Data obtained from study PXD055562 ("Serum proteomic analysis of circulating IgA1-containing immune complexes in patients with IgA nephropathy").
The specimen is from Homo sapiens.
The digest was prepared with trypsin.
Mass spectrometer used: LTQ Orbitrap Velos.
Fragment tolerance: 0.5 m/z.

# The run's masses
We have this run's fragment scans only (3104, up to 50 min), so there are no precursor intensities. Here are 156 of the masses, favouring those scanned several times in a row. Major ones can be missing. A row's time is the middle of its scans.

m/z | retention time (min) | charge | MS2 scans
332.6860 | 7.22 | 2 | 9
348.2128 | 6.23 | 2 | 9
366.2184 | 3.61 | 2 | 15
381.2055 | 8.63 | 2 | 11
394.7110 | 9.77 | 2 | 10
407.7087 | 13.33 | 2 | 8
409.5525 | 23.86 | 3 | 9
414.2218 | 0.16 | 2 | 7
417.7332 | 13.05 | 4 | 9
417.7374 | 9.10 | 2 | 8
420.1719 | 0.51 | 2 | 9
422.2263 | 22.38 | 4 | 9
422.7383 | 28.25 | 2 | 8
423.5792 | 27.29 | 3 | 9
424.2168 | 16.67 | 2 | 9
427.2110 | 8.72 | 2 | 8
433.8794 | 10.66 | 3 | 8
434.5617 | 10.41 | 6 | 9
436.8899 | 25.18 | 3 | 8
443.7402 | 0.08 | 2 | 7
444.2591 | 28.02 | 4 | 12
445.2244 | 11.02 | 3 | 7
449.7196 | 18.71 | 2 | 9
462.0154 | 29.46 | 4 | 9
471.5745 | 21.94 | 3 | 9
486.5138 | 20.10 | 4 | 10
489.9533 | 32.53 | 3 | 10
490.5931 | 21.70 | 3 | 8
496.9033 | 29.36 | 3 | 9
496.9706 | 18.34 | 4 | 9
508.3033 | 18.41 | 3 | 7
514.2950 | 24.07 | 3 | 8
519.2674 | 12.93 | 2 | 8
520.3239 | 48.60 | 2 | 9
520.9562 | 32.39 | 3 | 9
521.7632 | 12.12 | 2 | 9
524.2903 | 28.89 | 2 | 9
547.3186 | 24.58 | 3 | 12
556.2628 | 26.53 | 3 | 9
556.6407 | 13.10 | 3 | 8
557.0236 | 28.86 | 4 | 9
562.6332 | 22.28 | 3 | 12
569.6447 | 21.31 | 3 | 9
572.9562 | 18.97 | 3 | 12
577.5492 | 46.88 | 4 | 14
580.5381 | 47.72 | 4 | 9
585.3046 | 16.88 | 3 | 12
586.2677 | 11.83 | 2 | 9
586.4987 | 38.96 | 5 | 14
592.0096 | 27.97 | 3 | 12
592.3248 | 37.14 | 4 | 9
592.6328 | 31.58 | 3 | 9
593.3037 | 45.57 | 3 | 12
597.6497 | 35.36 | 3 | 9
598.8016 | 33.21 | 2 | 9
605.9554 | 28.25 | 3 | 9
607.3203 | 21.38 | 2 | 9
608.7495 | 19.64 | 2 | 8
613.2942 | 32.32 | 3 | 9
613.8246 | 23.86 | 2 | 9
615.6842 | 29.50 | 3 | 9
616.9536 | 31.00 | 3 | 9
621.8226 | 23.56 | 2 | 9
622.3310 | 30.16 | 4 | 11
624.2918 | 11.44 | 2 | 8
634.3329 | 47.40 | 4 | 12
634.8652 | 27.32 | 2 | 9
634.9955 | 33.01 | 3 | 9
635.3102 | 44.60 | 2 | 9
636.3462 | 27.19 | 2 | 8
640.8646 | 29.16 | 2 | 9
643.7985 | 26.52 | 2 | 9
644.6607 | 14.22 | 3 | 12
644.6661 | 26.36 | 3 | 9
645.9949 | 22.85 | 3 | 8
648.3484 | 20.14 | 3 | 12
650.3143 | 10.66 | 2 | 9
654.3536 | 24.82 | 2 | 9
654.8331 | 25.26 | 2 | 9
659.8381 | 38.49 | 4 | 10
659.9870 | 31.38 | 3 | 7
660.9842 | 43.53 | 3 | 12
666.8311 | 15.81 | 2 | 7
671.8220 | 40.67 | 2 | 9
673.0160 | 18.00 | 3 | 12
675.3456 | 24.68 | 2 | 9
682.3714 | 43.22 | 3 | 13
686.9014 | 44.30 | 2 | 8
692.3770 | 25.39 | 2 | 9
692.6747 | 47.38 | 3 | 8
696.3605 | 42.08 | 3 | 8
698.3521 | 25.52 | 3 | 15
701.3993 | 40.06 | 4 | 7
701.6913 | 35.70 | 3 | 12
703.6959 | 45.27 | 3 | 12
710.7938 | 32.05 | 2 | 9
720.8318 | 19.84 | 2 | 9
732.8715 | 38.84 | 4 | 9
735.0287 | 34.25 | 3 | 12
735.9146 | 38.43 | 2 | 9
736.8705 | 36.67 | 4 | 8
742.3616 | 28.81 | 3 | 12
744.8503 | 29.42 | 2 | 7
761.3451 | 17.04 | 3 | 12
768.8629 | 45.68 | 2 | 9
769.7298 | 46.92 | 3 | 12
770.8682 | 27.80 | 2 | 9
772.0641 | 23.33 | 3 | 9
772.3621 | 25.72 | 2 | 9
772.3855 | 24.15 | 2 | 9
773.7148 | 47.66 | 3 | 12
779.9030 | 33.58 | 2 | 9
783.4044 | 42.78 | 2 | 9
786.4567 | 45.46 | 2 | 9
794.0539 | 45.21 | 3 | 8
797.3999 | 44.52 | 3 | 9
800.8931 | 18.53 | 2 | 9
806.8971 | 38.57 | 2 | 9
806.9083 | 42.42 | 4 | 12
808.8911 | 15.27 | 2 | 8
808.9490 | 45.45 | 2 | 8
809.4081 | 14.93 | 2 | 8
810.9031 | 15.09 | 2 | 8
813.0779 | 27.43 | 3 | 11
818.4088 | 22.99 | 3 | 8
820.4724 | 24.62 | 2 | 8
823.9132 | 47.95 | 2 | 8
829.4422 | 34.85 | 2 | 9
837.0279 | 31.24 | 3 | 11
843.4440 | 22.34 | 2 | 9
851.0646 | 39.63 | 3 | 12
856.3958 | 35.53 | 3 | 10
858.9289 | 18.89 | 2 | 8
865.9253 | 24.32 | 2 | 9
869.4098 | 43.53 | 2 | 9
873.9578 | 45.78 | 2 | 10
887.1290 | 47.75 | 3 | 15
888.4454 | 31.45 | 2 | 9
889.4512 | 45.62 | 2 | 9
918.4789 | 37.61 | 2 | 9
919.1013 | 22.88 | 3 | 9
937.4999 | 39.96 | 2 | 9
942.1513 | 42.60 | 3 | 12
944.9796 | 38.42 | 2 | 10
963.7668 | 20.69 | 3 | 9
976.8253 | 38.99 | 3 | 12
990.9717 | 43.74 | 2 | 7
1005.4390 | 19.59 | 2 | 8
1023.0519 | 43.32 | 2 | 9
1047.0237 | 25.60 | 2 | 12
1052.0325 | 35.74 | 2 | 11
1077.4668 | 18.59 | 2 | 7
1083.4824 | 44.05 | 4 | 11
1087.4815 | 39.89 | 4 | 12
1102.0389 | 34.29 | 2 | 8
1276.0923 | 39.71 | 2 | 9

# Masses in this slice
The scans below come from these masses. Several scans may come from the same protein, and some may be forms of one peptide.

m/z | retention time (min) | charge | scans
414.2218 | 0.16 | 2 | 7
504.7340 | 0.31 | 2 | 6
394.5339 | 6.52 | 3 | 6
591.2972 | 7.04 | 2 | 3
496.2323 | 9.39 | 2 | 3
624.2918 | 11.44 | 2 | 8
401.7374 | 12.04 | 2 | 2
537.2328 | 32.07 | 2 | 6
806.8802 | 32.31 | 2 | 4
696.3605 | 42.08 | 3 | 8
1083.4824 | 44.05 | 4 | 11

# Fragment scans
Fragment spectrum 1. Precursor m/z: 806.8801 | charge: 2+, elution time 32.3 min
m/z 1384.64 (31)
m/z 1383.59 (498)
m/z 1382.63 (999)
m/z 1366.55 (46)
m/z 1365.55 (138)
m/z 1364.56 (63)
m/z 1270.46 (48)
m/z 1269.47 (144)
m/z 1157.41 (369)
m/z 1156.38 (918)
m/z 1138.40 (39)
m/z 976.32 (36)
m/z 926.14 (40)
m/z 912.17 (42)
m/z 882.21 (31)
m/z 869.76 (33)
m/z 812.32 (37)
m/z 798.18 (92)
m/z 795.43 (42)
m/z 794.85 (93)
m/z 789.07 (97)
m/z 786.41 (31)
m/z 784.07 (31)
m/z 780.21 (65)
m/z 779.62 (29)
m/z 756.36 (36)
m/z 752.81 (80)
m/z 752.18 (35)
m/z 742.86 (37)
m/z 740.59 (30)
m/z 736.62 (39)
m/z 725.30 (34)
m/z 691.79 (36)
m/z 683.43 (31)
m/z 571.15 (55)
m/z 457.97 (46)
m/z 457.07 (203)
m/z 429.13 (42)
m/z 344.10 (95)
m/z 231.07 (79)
What each peak is: [(231.07, "y2+ +PD"), (1156.38, "y11+"), (725.30, "b7+"), (812.32, "b8+ +S"), (1382.63, "b13+"), (571.15, "y5-H2O+"), (795.43, "b8-NH3+"), (1364.56, "b13-H2O+"), (1365.55, "b13-NH3+"), (429.13, "a4+"), (344.10, "y3+ or b3+"), (457.07, "b4+ or y4-H2O+"), (1269.47, "y12+ or b12+"), (1157.41, "y11+ isotope"), (1366.55, "b13-NH3+ isotope"), (1383.59, "b13+ isotope")]
Possible identities:
  TLEIPGNSDPNMIPD 0.99
From: Complement C4-B (C4B, P0C0L5) (or a close relative)

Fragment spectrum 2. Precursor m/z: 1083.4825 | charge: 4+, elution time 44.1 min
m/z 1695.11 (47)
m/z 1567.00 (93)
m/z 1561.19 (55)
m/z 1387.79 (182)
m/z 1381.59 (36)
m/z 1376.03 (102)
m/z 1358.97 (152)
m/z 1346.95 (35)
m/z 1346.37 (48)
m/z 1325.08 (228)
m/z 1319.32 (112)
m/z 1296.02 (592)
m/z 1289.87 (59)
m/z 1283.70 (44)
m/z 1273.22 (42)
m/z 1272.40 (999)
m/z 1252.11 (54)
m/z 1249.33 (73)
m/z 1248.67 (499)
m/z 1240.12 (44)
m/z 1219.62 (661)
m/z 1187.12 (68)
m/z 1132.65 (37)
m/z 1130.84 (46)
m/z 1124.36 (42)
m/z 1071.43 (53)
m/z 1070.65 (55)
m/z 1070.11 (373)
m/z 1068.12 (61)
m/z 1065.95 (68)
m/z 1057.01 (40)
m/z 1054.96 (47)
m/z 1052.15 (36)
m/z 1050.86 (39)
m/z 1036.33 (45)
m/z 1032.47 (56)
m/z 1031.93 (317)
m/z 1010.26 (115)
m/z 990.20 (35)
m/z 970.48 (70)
What each peak is: [(1567.00, "y26++"), (1219.62, "y32+++"), (1248.67, "y33+++ +S"), (1272.40, "y34+++ +A"), (1296.02, "y35+++ +A"), (1325.08, "y36+++ +S"), (1358.97, "y37+++ +T"), (1319.32, "y36-H2O+++ or y36-NH3+++"), (1387.79, "b16+ or y38+++")]
Possible identities:
  GISTSAASPAVGTVGMDMDEDDDFSKWNFYYSPQSSPDKK 0.90
From: Apolipoprotein B-100 (APOB, P04114)

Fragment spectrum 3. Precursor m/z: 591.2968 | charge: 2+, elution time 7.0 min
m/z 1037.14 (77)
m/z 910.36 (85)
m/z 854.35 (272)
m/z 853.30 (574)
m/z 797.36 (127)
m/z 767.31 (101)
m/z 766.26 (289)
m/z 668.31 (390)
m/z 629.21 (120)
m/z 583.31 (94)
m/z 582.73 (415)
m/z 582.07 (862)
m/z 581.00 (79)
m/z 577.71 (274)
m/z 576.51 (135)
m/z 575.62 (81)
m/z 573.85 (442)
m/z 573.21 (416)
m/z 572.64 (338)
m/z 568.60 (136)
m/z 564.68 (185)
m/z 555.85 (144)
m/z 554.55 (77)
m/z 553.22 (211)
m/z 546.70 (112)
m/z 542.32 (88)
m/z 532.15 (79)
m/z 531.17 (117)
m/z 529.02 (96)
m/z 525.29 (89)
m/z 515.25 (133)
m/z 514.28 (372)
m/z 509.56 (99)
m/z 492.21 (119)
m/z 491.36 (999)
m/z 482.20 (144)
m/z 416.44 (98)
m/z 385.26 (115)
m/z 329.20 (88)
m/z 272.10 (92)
What each peak is: [(272.10, "y2+ +PR"), (385.26, "y3+ +L"), (514.28, "y4+ +E"), (629.21, "y5+ +D"), (766.26, "y6+ +H"), (853.30, "y7+ +S"), (491.36, "y8++ +K"), (555.85, "y9++ +E"), (329.20, "b3+ +AEK"), (553.22, "b5+ +SH"), (668.31, "b6+ +D"), (797.36, "b7+ +E"), (910.36, "b8+ +L"), (525.29, "a5+"), (582.07, "precursor-H2O++"), (515.25, "y4+ isotope"), (767.31, "y6+ isotope"), (854.35, "y7+ isotope")]
Possible identities:
  AEKSHDELPR 0.99
From: Apolipoprotein B-100 (APOB, P04114)

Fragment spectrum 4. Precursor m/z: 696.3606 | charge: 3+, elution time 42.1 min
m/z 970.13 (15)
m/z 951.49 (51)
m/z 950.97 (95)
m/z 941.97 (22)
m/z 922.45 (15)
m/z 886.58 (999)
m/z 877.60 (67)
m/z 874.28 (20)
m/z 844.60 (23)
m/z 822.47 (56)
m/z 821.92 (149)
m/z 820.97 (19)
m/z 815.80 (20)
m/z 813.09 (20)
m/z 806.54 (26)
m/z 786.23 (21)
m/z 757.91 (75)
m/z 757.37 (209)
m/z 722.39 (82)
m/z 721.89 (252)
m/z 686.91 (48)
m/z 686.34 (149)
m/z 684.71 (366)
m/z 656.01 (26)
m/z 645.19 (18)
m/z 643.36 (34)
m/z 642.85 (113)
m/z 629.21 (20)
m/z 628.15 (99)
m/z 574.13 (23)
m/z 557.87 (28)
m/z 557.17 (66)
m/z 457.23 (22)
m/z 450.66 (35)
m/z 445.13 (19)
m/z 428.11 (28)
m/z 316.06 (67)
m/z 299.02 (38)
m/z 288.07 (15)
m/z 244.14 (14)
What each peak is: [(244.14, "y2+ +PK"), (457.23, "y4+ +NV"), (557.87, "y10++"), (642.85, "y12++ +GL"), (686.34, "y13++ +S"), (721.89, "y14++ +A"), (757.37, "y15++ +A"), (821.92, "y16++ +E"), (886.58, "y17++ +E"), (950.97, "y18++ +E"), (316.06, "b2+ +WE"), (445.13, "b3+ +E"), (574.13, "b4+ +E"), (815.80, "b15++"), (813.09, "y16-H2O++"), (877.60, "y17-H2O++"), (941.97, "y18-H2O++")]
Possible identities:
  WEEEAASGLLTSLKDNVPK 0.99
From: Apolipoprotein B-100 (APOB, P04114)

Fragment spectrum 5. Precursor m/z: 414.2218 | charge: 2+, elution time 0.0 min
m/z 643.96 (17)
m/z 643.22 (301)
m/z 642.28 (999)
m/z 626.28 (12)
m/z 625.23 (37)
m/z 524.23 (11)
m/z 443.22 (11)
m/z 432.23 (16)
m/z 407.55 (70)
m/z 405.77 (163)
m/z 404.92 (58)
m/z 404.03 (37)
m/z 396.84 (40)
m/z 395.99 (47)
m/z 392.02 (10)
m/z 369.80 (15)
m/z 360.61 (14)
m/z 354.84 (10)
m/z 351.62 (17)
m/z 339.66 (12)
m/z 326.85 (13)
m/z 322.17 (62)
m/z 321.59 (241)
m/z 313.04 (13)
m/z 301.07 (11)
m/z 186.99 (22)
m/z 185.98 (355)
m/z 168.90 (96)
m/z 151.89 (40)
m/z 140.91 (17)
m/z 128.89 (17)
What each peak is: [(642.28, "y5+"), (321.59, "y5++"), (185.98, "b2+ +GQ"), (395.99, "b4+ +PL"), (168.90, "b2-NH3+"), (643.22, "y5+ isotope")]
Possible identities:
  GQPLQER 0.85
  something else 0.15
From: Apolipoprotein E (APOE, P02649)

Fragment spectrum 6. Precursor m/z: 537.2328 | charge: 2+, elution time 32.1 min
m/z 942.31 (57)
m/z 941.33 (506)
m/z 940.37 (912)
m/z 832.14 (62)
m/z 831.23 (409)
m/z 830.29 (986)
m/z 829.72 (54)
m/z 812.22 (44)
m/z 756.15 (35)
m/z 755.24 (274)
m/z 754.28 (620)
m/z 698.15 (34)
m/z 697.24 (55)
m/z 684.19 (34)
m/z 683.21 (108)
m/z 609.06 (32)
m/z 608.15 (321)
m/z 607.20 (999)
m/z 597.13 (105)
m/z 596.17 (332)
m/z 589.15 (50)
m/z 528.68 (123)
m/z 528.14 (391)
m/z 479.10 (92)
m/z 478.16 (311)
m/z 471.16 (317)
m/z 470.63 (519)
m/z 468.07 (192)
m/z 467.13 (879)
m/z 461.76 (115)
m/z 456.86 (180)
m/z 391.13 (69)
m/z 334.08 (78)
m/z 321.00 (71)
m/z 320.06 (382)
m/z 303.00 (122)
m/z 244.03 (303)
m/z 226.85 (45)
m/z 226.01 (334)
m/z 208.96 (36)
What each peak is: [(320.06, "y2+ +WD"), (467.13, "y3+ +F"), (596.17, "y4+ +E"), (683.21, "y5+ +S"), (830.29, "y6+ +F"), (244.03, "b2+ +DK"), (391.13, "b3+ +F"), (478.16, "b4+ +S"), (607.20, "b5+ +E"), (754.28, "b6+ +F"), (940.37, "b7+ +W"), (303.00, "y2-NH3+"), (812.22, "y6-H2O+"), (226.01, "b2-H2O+"), (589.15, "b5-H2O+"), (461.76, "b7-H2O++"), (470.63, "b7++ or y7-H2O++"), (528.14, "precursor-H2O++"), (468.07, "y3+ isotope"), (479.10, "b4+ isotope"), (597.13, "y4+ isotope"), (608.15, "b5+ isotope"), (684.19, "y5+ isotope"), (755.24, "b6+ isotope"), (831.23, "y6+ isotope"), (941.33, "b7+ isotope")]
Possible identities:
  DKFSEFWD 0.99
From: Apolipoprotein C-III (APOC3, P02656)

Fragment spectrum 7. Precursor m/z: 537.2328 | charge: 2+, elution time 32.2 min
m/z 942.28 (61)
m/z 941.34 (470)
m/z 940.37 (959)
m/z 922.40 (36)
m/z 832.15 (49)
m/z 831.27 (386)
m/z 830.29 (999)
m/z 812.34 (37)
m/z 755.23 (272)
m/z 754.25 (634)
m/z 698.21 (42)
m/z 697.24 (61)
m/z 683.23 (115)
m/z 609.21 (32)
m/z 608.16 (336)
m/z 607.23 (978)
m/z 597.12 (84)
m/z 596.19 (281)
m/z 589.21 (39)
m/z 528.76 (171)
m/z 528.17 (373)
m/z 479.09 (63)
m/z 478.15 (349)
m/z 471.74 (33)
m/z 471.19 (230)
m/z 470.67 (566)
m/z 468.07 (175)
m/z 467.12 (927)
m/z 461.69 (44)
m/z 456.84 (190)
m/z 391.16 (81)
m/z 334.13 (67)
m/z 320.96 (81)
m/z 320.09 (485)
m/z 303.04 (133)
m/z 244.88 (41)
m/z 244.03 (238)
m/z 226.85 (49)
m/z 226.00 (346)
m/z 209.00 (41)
The same precursor as scan 6 and at about the same time. The peaks in common include scan 6's b5+, b6+, b7+, y2+, y3+, y4+, y5+ and y6+.
What each peak is: [(320.09, "y2+ +WD"), (467.12, "y3+ +F"), (596.19, "y4+ +E"), (683.23, "y5+ +S"), (830.29, "y6+ +F"), (244.03, "b2+ +DK"), (391.16, "b3+ +F"), (478.15, "b4+ +S"), (607.23, "b5+ +E"), (754.25, "b6+ +F"), (940.37, "b7+ +W"), (303.04, "y2-NH3+"), (812.34, "y6-H2O+"), (226.00, "b2-H2O+"), (589.21, "b5-H2O+"), (922.40, "b7-H2O+"), (470.67, "b7++ or y7-H2O++"), (528.17, "precursor-H2O++"), (468.07, "y3+ isotope"), (479.09, "b4+ isotope"), (597.12, "y4+ isotope"), (608.16, "b5+ isotope"), (755.23, "b6+ isotope"), (831.27, "y6+ isotope"), (941.34, "b7+ isotope")]
Possible identities:
  DKFSEFWD 0.99
From: Apolipoprotein C-III (APOC3, P02656)

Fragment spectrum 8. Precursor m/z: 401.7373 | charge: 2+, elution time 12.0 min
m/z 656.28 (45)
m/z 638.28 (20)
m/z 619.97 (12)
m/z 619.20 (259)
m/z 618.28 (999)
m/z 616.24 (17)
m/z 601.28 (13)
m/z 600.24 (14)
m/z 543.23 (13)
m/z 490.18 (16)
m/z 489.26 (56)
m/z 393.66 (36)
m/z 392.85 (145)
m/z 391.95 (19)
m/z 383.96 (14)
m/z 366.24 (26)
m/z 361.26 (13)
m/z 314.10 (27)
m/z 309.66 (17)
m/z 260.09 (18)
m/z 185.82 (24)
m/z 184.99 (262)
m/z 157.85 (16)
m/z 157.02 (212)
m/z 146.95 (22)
What each peak is: [(146.95, "y1+ +K"), (260.09, "y2+ +I"), (489.26, "y4+ +QT"), (618.28, "y5+ +E"), (366.24, "y6++ +I"), (184.99, "b2+ +AI"), (314.10, "b3+ +E"), (543.23, "b5+ +QT"), (656.28, "b6+ +I"), (638.28, "b6-H2O+"), (157.02, "a2+"), (392.85, "precursor-H2O++"), (490.18, "y4+ isotope"), (619.20, "y5+ isotope")]
Possible identities:
  AIEQTIK 0.99
From: Complement C3 (C3, P01024)

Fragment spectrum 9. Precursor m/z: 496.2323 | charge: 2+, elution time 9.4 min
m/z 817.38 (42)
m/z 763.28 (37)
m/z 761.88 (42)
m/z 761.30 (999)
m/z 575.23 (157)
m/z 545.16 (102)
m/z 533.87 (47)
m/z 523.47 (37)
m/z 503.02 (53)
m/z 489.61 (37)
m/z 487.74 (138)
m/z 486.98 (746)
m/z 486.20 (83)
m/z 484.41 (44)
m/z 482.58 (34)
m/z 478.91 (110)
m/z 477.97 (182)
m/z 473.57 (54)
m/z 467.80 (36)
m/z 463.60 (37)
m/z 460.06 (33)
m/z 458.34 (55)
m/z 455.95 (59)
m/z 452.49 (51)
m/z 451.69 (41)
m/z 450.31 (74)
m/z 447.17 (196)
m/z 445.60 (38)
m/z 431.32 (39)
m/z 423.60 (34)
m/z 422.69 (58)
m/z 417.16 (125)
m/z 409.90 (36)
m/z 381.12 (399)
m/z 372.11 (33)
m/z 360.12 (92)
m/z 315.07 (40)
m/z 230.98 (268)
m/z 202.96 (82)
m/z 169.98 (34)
What each peak is: [(360.12, "y3+ +GQR"), (447.17, "y4+ +S"), (575.23, "y5+ +Q"), (761.30, "y6+ +W"), (381.12, "y6++"), (230.98, "b2+ +TE"), (417.16, "b3+ +W"), (545.16, "b4+ +Q"), (817.38, "b7+ +SGQ"), (202.96, "a2+"), (486.98, "precursor-H2O++")]
Possible identities:
  TEWQSGQR 0.99
From: Apolipoprotein E (APOE, P02649)

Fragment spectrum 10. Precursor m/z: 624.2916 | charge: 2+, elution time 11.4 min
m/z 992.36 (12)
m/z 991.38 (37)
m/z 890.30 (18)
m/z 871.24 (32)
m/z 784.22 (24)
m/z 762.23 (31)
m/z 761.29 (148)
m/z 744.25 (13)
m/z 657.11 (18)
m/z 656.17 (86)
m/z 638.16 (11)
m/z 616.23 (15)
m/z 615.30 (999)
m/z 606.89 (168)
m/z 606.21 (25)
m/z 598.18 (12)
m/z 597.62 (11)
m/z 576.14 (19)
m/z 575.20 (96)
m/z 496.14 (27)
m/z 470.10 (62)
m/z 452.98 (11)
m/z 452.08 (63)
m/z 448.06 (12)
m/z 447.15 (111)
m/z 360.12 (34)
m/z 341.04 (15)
Against scan 9, the neutral mass is about 256.12 Da heavier. Shared peaks include that scan's y3+, y4+, y5+ and y6+.
What each peak is: [(360.12, "y3+ +GQR"), (447.15, "y4+ +S"), (575.20, "y5+ +Q"), (761.29, "y6+ +W"), (991.38, "y8+ +TE"), (496.14, "y8++"), (341.04, "b3-NH3+"), (470.10, "b4-NH3+"), (656.17, "b5-NH3+"), (784.22, "b6-NH3+"), (871.24, "b7-NH3+"), (615.30, "precursor-H2O++"), (448.06, "y4+ isotope"), (576.14, "y5+ isotope"), (657.11, "b5-NH3+ isotope"), (762.23, "y6+ isotope"), (992.36, "y8+ isotope")]
Possible identities:
  QQTEWQSGQR 0.99
From: Apolipoprotein E (APOE, P02649)

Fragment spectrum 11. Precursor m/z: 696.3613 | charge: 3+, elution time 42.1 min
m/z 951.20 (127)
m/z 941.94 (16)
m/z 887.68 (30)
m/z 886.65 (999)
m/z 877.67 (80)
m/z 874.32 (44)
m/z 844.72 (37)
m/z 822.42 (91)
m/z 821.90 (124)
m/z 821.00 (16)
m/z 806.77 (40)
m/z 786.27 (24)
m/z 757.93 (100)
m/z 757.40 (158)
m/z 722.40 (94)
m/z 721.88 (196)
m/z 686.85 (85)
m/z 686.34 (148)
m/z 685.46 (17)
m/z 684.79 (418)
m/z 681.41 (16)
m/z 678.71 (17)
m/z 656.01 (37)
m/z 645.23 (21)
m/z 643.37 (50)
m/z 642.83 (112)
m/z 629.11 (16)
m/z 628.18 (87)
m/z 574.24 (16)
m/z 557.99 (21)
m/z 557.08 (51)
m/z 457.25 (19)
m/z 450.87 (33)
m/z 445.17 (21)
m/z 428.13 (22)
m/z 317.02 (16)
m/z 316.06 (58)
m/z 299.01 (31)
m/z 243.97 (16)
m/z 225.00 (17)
The same precursor as scan 4 and at about the same time. Shared peaks include that scan's b4+, y12++, y13++, y14++, y15++, y16++, y17++ and y18++.
What each peak is: [(450.87, "y8++"), (642.83, "y12++"), (686.34, "y13++ +S"), (721.88, "y14++ +A"), (757.40, "y15++ +A"), (821.90, "y16++ +E"), (886.65, "y17++ +E"), (951.20, "y18++ +E"), (316.06, "b2+ +WE"), (445.17, "b3+ +E"), (574.24, "b4+ +E"), (645.23, "b5+ +A"), (877.67, "y17-H2O++")]
Possible identities:
  WEEEAASGLLTSLKDNVPK 0.99
From: Apolipoprotein B-100 (APOB, P04114)

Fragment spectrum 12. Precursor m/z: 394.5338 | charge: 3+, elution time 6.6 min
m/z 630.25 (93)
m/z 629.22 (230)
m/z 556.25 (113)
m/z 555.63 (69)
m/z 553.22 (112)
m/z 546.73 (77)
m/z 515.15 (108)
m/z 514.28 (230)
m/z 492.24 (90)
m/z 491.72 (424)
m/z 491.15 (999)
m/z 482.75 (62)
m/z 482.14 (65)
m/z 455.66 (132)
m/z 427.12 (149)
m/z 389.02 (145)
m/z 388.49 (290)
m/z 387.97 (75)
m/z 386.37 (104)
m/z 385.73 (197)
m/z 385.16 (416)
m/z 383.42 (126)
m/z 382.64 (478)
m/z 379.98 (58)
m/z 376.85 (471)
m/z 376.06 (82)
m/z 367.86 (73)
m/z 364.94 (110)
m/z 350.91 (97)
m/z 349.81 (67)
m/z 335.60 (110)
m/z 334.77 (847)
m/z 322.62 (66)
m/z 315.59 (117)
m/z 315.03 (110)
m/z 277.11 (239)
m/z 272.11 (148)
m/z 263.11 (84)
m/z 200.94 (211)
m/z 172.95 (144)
Same neutral mass as scan 3, in a different charge state and at about the same time. Shared peaks include scan 3's b5+, y2+, y3+, y4+, y5+, y8++ and y9++.
What each peak is: [(272.11, "y2+ +PR"), (385.16, "y3+ +L"), (514.28, "y4+ +E"), (629.22, "y5+ +D"), (315.59, "y5++"), (427.12, "y7++ +SH"), (491.15, "y8++ +K"), (556.25, "y9++ +E"), (200.94, "b2+ +AE"), (553.22, "b5+ +KSH"), (277.11, "b5++"), (334.77, "b6++ +D"), (455.66, "b8++ +EL"), (546.73, "y9-H2O++"), (172.95, "a2+"), (388.49, "precursor-H2O+++"), (630.25, "y5+ isotope")]
Possible identities:
  AEKSHDELPR 0.99
From: Apolipoprotein B-100 (APOB, P04114)

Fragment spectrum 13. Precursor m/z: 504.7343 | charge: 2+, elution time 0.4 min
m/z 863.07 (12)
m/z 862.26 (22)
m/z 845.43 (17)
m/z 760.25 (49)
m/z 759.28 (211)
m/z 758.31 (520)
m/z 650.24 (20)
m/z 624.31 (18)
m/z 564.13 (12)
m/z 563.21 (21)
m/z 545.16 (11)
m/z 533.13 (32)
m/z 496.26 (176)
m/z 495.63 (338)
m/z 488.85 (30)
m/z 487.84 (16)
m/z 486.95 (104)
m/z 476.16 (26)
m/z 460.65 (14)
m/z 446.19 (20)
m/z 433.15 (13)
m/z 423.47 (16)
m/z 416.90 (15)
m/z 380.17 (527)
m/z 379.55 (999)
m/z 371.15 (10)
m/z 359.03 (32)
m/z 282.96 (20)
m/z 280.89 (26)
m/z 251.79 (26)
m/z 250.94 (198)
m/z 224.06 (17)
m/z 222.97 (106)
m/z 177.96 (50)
What each peak is: [(359.03, "y3+ +PDK"), (446.19, "y4+ +S"), (533.13, "y5+ +S"), (758.31, "y7+ +PQ"), (379.55, "y7++"), (250.94, "b2+ +YS"), (476.16, "b4+ +PQ"), (563.21, "b5+ +S"), (650.24, "b6+ +S"), (862.26, "b8+ +PD"), (545.16, "b5-H2O+"), (222.97, "a2+"), (495.63, "precursor-H2O++"), (759.28, "y7+ isotope"), (863.07, "b8+ isotope")]
Possible identities:
  YSPQSSPDK 0.99
From: Apolipoprotein B-100 (APOB, P04114)

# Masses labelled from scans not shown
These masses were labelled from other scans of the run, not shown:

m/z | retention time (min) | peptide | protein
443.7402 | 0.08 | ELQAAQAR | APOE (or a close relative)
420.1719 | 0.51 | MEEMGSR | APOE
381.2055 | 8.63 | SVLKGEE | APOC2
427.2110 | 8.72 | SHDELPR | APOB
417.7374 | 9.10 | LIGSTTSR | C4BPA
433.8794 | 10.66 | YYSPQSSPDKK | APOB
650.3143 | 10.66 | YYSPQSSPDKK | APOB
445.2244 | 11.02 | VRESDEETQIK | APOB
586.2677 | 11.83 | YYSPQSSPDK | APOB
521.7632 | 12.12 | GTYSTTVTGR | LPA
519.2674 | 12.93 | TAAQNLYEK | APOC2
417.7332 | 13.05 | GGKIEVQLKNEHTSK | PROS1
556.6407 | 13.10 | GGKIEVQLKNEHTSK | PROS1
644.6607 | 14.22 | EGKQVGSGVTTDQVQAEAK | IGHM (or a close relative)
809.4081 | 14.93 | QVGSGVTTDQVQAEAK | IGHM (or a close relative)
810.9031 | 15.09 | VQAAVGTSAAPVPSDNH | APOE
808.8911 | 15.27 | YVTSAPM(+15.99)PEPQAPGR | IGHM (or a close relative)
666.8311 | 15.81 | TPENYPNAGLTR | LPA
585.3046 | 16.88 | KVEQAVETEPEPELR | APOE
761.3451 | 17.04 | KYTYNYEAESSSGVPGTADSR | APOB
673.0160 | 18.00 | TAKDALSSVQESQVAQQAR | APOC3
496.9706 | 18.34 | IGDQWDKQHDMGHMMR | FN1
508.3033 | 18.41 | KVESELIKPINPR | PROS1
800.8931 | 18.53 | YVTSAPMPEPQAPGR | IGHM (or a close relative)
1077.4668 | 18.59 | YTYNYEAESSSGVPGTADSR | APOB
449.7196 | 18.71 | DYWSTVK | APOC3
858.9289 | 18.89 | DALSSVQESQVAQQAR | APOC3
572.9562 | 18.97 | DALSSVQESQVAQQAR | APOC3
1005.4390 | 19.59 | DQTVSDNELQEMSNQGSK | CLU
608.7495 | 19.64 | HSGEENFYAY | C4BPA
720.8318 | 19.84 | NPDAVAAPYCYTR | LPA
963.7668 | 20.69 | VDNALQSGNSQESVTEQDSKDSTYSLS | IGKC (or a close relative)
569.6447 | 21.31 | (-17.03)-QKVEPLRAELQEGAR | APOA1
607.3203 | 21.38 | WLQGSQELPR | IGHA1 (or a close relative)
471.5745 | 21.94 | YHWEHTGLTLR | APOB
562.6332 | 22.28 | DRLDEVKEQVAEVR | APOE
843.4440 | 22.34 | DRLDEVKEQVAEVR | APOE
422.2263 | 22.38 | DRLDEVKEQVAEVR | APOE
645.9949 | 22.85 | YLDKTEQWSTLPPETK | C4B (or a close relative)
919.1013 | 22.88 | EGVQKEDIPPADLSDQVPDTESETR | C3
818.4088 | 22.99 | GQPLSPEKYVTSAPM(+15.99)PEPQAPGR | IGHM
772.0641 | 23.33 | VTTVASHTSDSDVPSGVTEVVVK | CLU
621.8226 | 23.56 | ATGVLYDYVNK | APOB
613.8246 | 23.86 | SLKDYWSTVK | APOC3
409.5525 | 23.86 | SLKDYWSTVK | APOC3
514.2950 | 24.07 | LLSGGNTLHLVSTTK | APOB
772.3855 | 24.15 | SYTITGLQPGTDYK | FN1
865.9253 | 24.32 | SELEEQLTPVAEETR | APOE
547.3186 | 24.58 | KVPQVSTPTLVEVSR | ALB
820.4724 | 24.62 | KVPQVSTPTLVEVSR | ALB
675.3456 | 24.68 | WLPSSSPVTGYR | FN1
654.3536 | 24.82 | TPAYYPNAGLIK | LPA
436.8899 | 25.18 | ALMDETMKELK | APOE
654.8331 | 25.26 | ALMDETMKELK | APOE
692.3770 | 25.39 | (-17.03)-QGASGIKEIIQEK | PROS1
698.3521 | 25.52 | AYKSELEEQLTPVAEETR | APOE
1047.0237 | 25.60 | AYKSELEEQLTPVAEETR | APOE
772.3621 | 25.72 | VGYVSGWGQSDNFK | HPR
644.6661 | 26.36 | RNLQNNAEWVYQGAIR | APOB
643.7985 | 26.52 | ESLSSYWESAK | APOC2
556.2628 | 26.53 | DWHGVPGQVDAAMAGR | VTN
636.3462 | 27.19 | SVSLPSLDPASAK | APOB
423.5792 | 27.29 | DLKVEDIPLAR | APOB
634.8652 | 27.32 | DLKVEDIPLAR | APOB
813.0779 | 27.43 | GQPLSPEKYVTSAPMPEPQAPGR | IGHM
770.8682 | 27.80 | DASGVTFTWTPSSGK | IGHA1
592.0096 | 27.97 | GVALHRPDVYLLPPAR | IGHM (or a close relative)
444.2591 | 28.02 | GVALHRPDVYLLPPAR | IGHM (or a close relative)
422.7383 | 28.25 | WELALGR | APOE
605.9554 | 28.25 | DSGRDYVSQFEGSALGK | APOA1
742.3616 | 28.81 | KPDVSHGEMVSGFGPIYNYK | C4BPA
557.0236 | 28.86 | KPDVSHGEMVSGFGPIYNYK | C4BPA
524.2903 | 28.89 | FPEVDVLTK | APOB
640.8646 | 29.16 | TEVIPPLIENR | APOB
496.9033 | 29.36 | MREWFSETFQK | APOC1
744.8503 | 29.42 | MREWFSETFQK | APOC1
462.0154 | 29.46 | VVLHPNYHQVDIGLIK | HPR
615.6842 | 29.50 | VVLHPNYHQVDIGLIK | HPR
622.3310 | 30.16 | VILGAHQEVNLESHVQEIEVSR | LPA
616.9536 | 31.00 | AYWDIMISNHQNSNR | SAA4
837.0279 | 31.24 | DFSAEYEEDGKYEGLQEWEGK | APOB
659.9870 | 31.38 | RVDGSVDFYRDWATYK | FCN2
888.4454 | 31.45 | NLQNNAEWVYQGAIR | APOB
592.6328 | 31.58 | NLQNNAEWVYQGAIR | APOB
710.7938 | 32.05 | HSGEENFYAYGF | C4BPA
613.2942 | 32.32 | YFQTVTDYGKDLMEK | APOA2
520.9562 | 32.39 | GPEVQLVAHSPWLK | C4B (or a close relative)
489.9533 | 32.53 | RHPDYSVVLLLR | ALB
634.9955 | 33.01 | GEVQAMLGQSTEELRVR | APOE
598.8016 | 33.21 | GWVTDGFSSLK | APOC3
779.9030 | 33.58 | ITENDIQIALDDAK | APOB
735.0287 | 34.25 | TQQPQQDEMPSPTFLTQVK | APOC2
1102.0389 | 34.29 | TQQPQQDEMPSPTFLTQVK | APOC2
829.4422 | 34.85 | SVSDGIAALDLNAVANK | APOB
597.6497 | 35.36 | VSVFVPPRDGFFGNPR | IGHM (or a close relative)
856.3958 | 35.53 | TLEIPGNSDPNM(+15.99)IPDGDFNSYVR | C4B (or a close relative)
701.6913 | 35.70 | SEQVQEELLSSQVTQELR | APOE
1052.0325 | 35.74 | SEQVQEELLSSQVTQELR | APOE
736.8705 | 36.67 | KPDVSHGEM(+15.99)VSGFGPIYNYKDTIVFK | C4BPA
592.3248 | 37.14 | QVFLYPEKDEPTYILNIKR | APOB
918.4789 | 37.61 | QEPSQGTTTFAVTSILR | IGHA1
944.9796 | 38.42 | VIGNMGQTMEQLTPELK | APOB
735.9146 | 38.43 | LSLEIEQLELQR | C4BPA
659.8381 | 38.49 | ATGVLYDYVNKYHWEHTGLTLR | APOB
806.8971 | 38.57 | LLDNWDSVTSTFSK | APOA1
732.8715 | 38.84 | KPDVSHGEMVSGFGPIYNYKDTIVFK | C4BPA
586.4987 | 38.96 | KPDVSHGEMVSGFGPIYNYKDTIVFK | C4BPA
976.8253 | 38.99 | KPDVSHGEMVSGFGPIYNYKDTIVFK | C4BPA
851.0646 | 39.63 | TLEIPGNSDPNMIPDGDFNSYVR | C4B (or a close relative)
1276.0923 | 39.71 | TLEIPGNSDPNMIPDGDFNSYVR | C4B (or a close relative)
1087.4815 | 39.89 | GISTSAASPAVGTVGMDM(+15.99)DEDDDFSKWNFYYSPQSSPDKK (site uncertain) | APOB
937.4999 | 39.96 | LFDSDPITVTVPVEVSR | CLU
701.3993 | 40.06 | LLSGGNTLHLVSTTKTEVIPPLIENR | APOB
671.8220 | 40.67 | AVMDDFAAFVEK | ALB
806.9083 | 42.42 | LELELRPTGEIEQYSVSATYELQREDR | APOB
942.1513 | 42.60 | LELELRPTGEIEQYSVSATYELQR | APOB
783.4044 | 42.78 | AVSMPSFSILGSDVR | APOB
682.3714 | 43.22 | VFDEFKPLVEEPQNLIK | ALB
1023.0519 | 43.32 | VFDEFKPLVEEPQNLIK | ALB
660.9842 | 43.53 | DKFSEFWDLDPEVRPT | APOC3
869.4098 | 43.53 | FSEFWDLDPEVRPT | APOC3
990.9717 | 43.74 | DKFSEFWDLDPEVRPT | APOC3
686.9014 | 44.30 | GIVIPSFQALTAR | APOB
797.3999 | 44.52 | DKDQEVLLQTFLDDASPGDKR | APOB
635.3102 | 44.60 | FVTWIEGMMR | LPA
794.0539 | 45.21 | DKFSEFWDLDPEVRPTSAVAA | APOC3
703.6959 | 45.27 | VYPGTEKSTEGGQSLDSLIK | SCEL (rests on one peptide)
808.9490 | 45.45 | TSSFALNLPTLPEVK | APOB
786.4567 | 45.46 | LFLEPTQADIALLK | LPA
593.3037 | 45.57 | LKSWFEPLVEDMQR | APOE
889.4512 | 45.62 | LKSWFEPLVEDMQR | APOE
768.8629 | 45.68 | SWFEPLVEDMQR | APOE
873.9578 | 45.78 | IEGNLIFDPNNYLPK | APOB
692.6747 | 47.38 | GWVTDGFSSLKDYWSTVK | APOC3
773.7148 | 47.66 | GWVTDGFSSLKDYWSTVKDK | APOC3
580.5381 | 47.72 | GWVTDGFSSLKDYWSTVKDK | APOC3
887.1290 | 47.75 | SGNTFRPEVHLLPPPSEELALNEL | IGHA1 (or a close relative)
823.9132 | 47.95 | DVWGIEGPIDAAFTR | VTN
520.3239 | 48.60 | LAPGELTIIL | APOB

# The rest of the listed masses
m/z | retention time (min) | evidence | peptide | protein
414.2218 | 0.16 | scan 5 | GQPLQER | APOE
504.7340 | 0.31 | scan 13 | YSPQSSPDK | APOB
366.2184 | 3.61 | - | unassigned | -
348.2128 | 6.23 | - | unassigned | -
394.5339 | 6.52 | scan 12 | AEKSHDELPR | APOB
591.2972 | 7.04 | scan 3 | AEKSHDELPR | APOB
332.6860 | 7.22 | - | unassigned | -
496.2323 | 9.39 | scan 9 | TEWQSGQR | APOE
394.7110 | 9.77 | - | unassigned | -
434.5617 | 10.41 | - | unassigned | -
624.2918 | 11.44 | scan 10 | QQTEWQSGQR | APOE
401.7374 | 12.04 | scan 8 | AIEQTIK | C3
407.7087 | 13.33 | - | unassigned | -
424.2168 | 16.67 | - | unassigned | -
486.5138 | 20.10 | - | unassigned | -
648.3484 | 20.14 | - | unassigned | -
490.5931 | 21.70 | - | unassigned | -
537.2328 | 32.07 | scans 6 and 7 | DKFSEFWD | APOC3
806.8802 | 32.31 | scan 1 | TLEIPGNSDPNMIPD | C4B (or a close relative)
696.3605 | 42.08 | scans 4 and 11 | WEEEAASGLLTSLKDNVPK | APOB
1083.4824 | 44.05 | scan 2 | GISTSAASPAVGTVGMDMDEDDDFSKWNFYYSPQSSPDKK | APOB
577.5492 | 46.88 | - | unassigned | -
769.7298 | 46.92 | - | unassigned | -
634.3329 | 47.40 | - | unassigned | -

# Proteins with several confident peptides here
- Scans 2, 3, 4, 11, 12 and 13: 4 peptides of Apolipoprotein B-100 (APOB, P04114). These scans cover residues 3235-3244, 3996-4035 and 4058-4076 of its 4563 residues.
- Scans 5, 9 and 10: 3 peptides of Apolipoprotein E (APOE, P02649). These scans cover residues 34-43 and 218-224 of its 317 residues.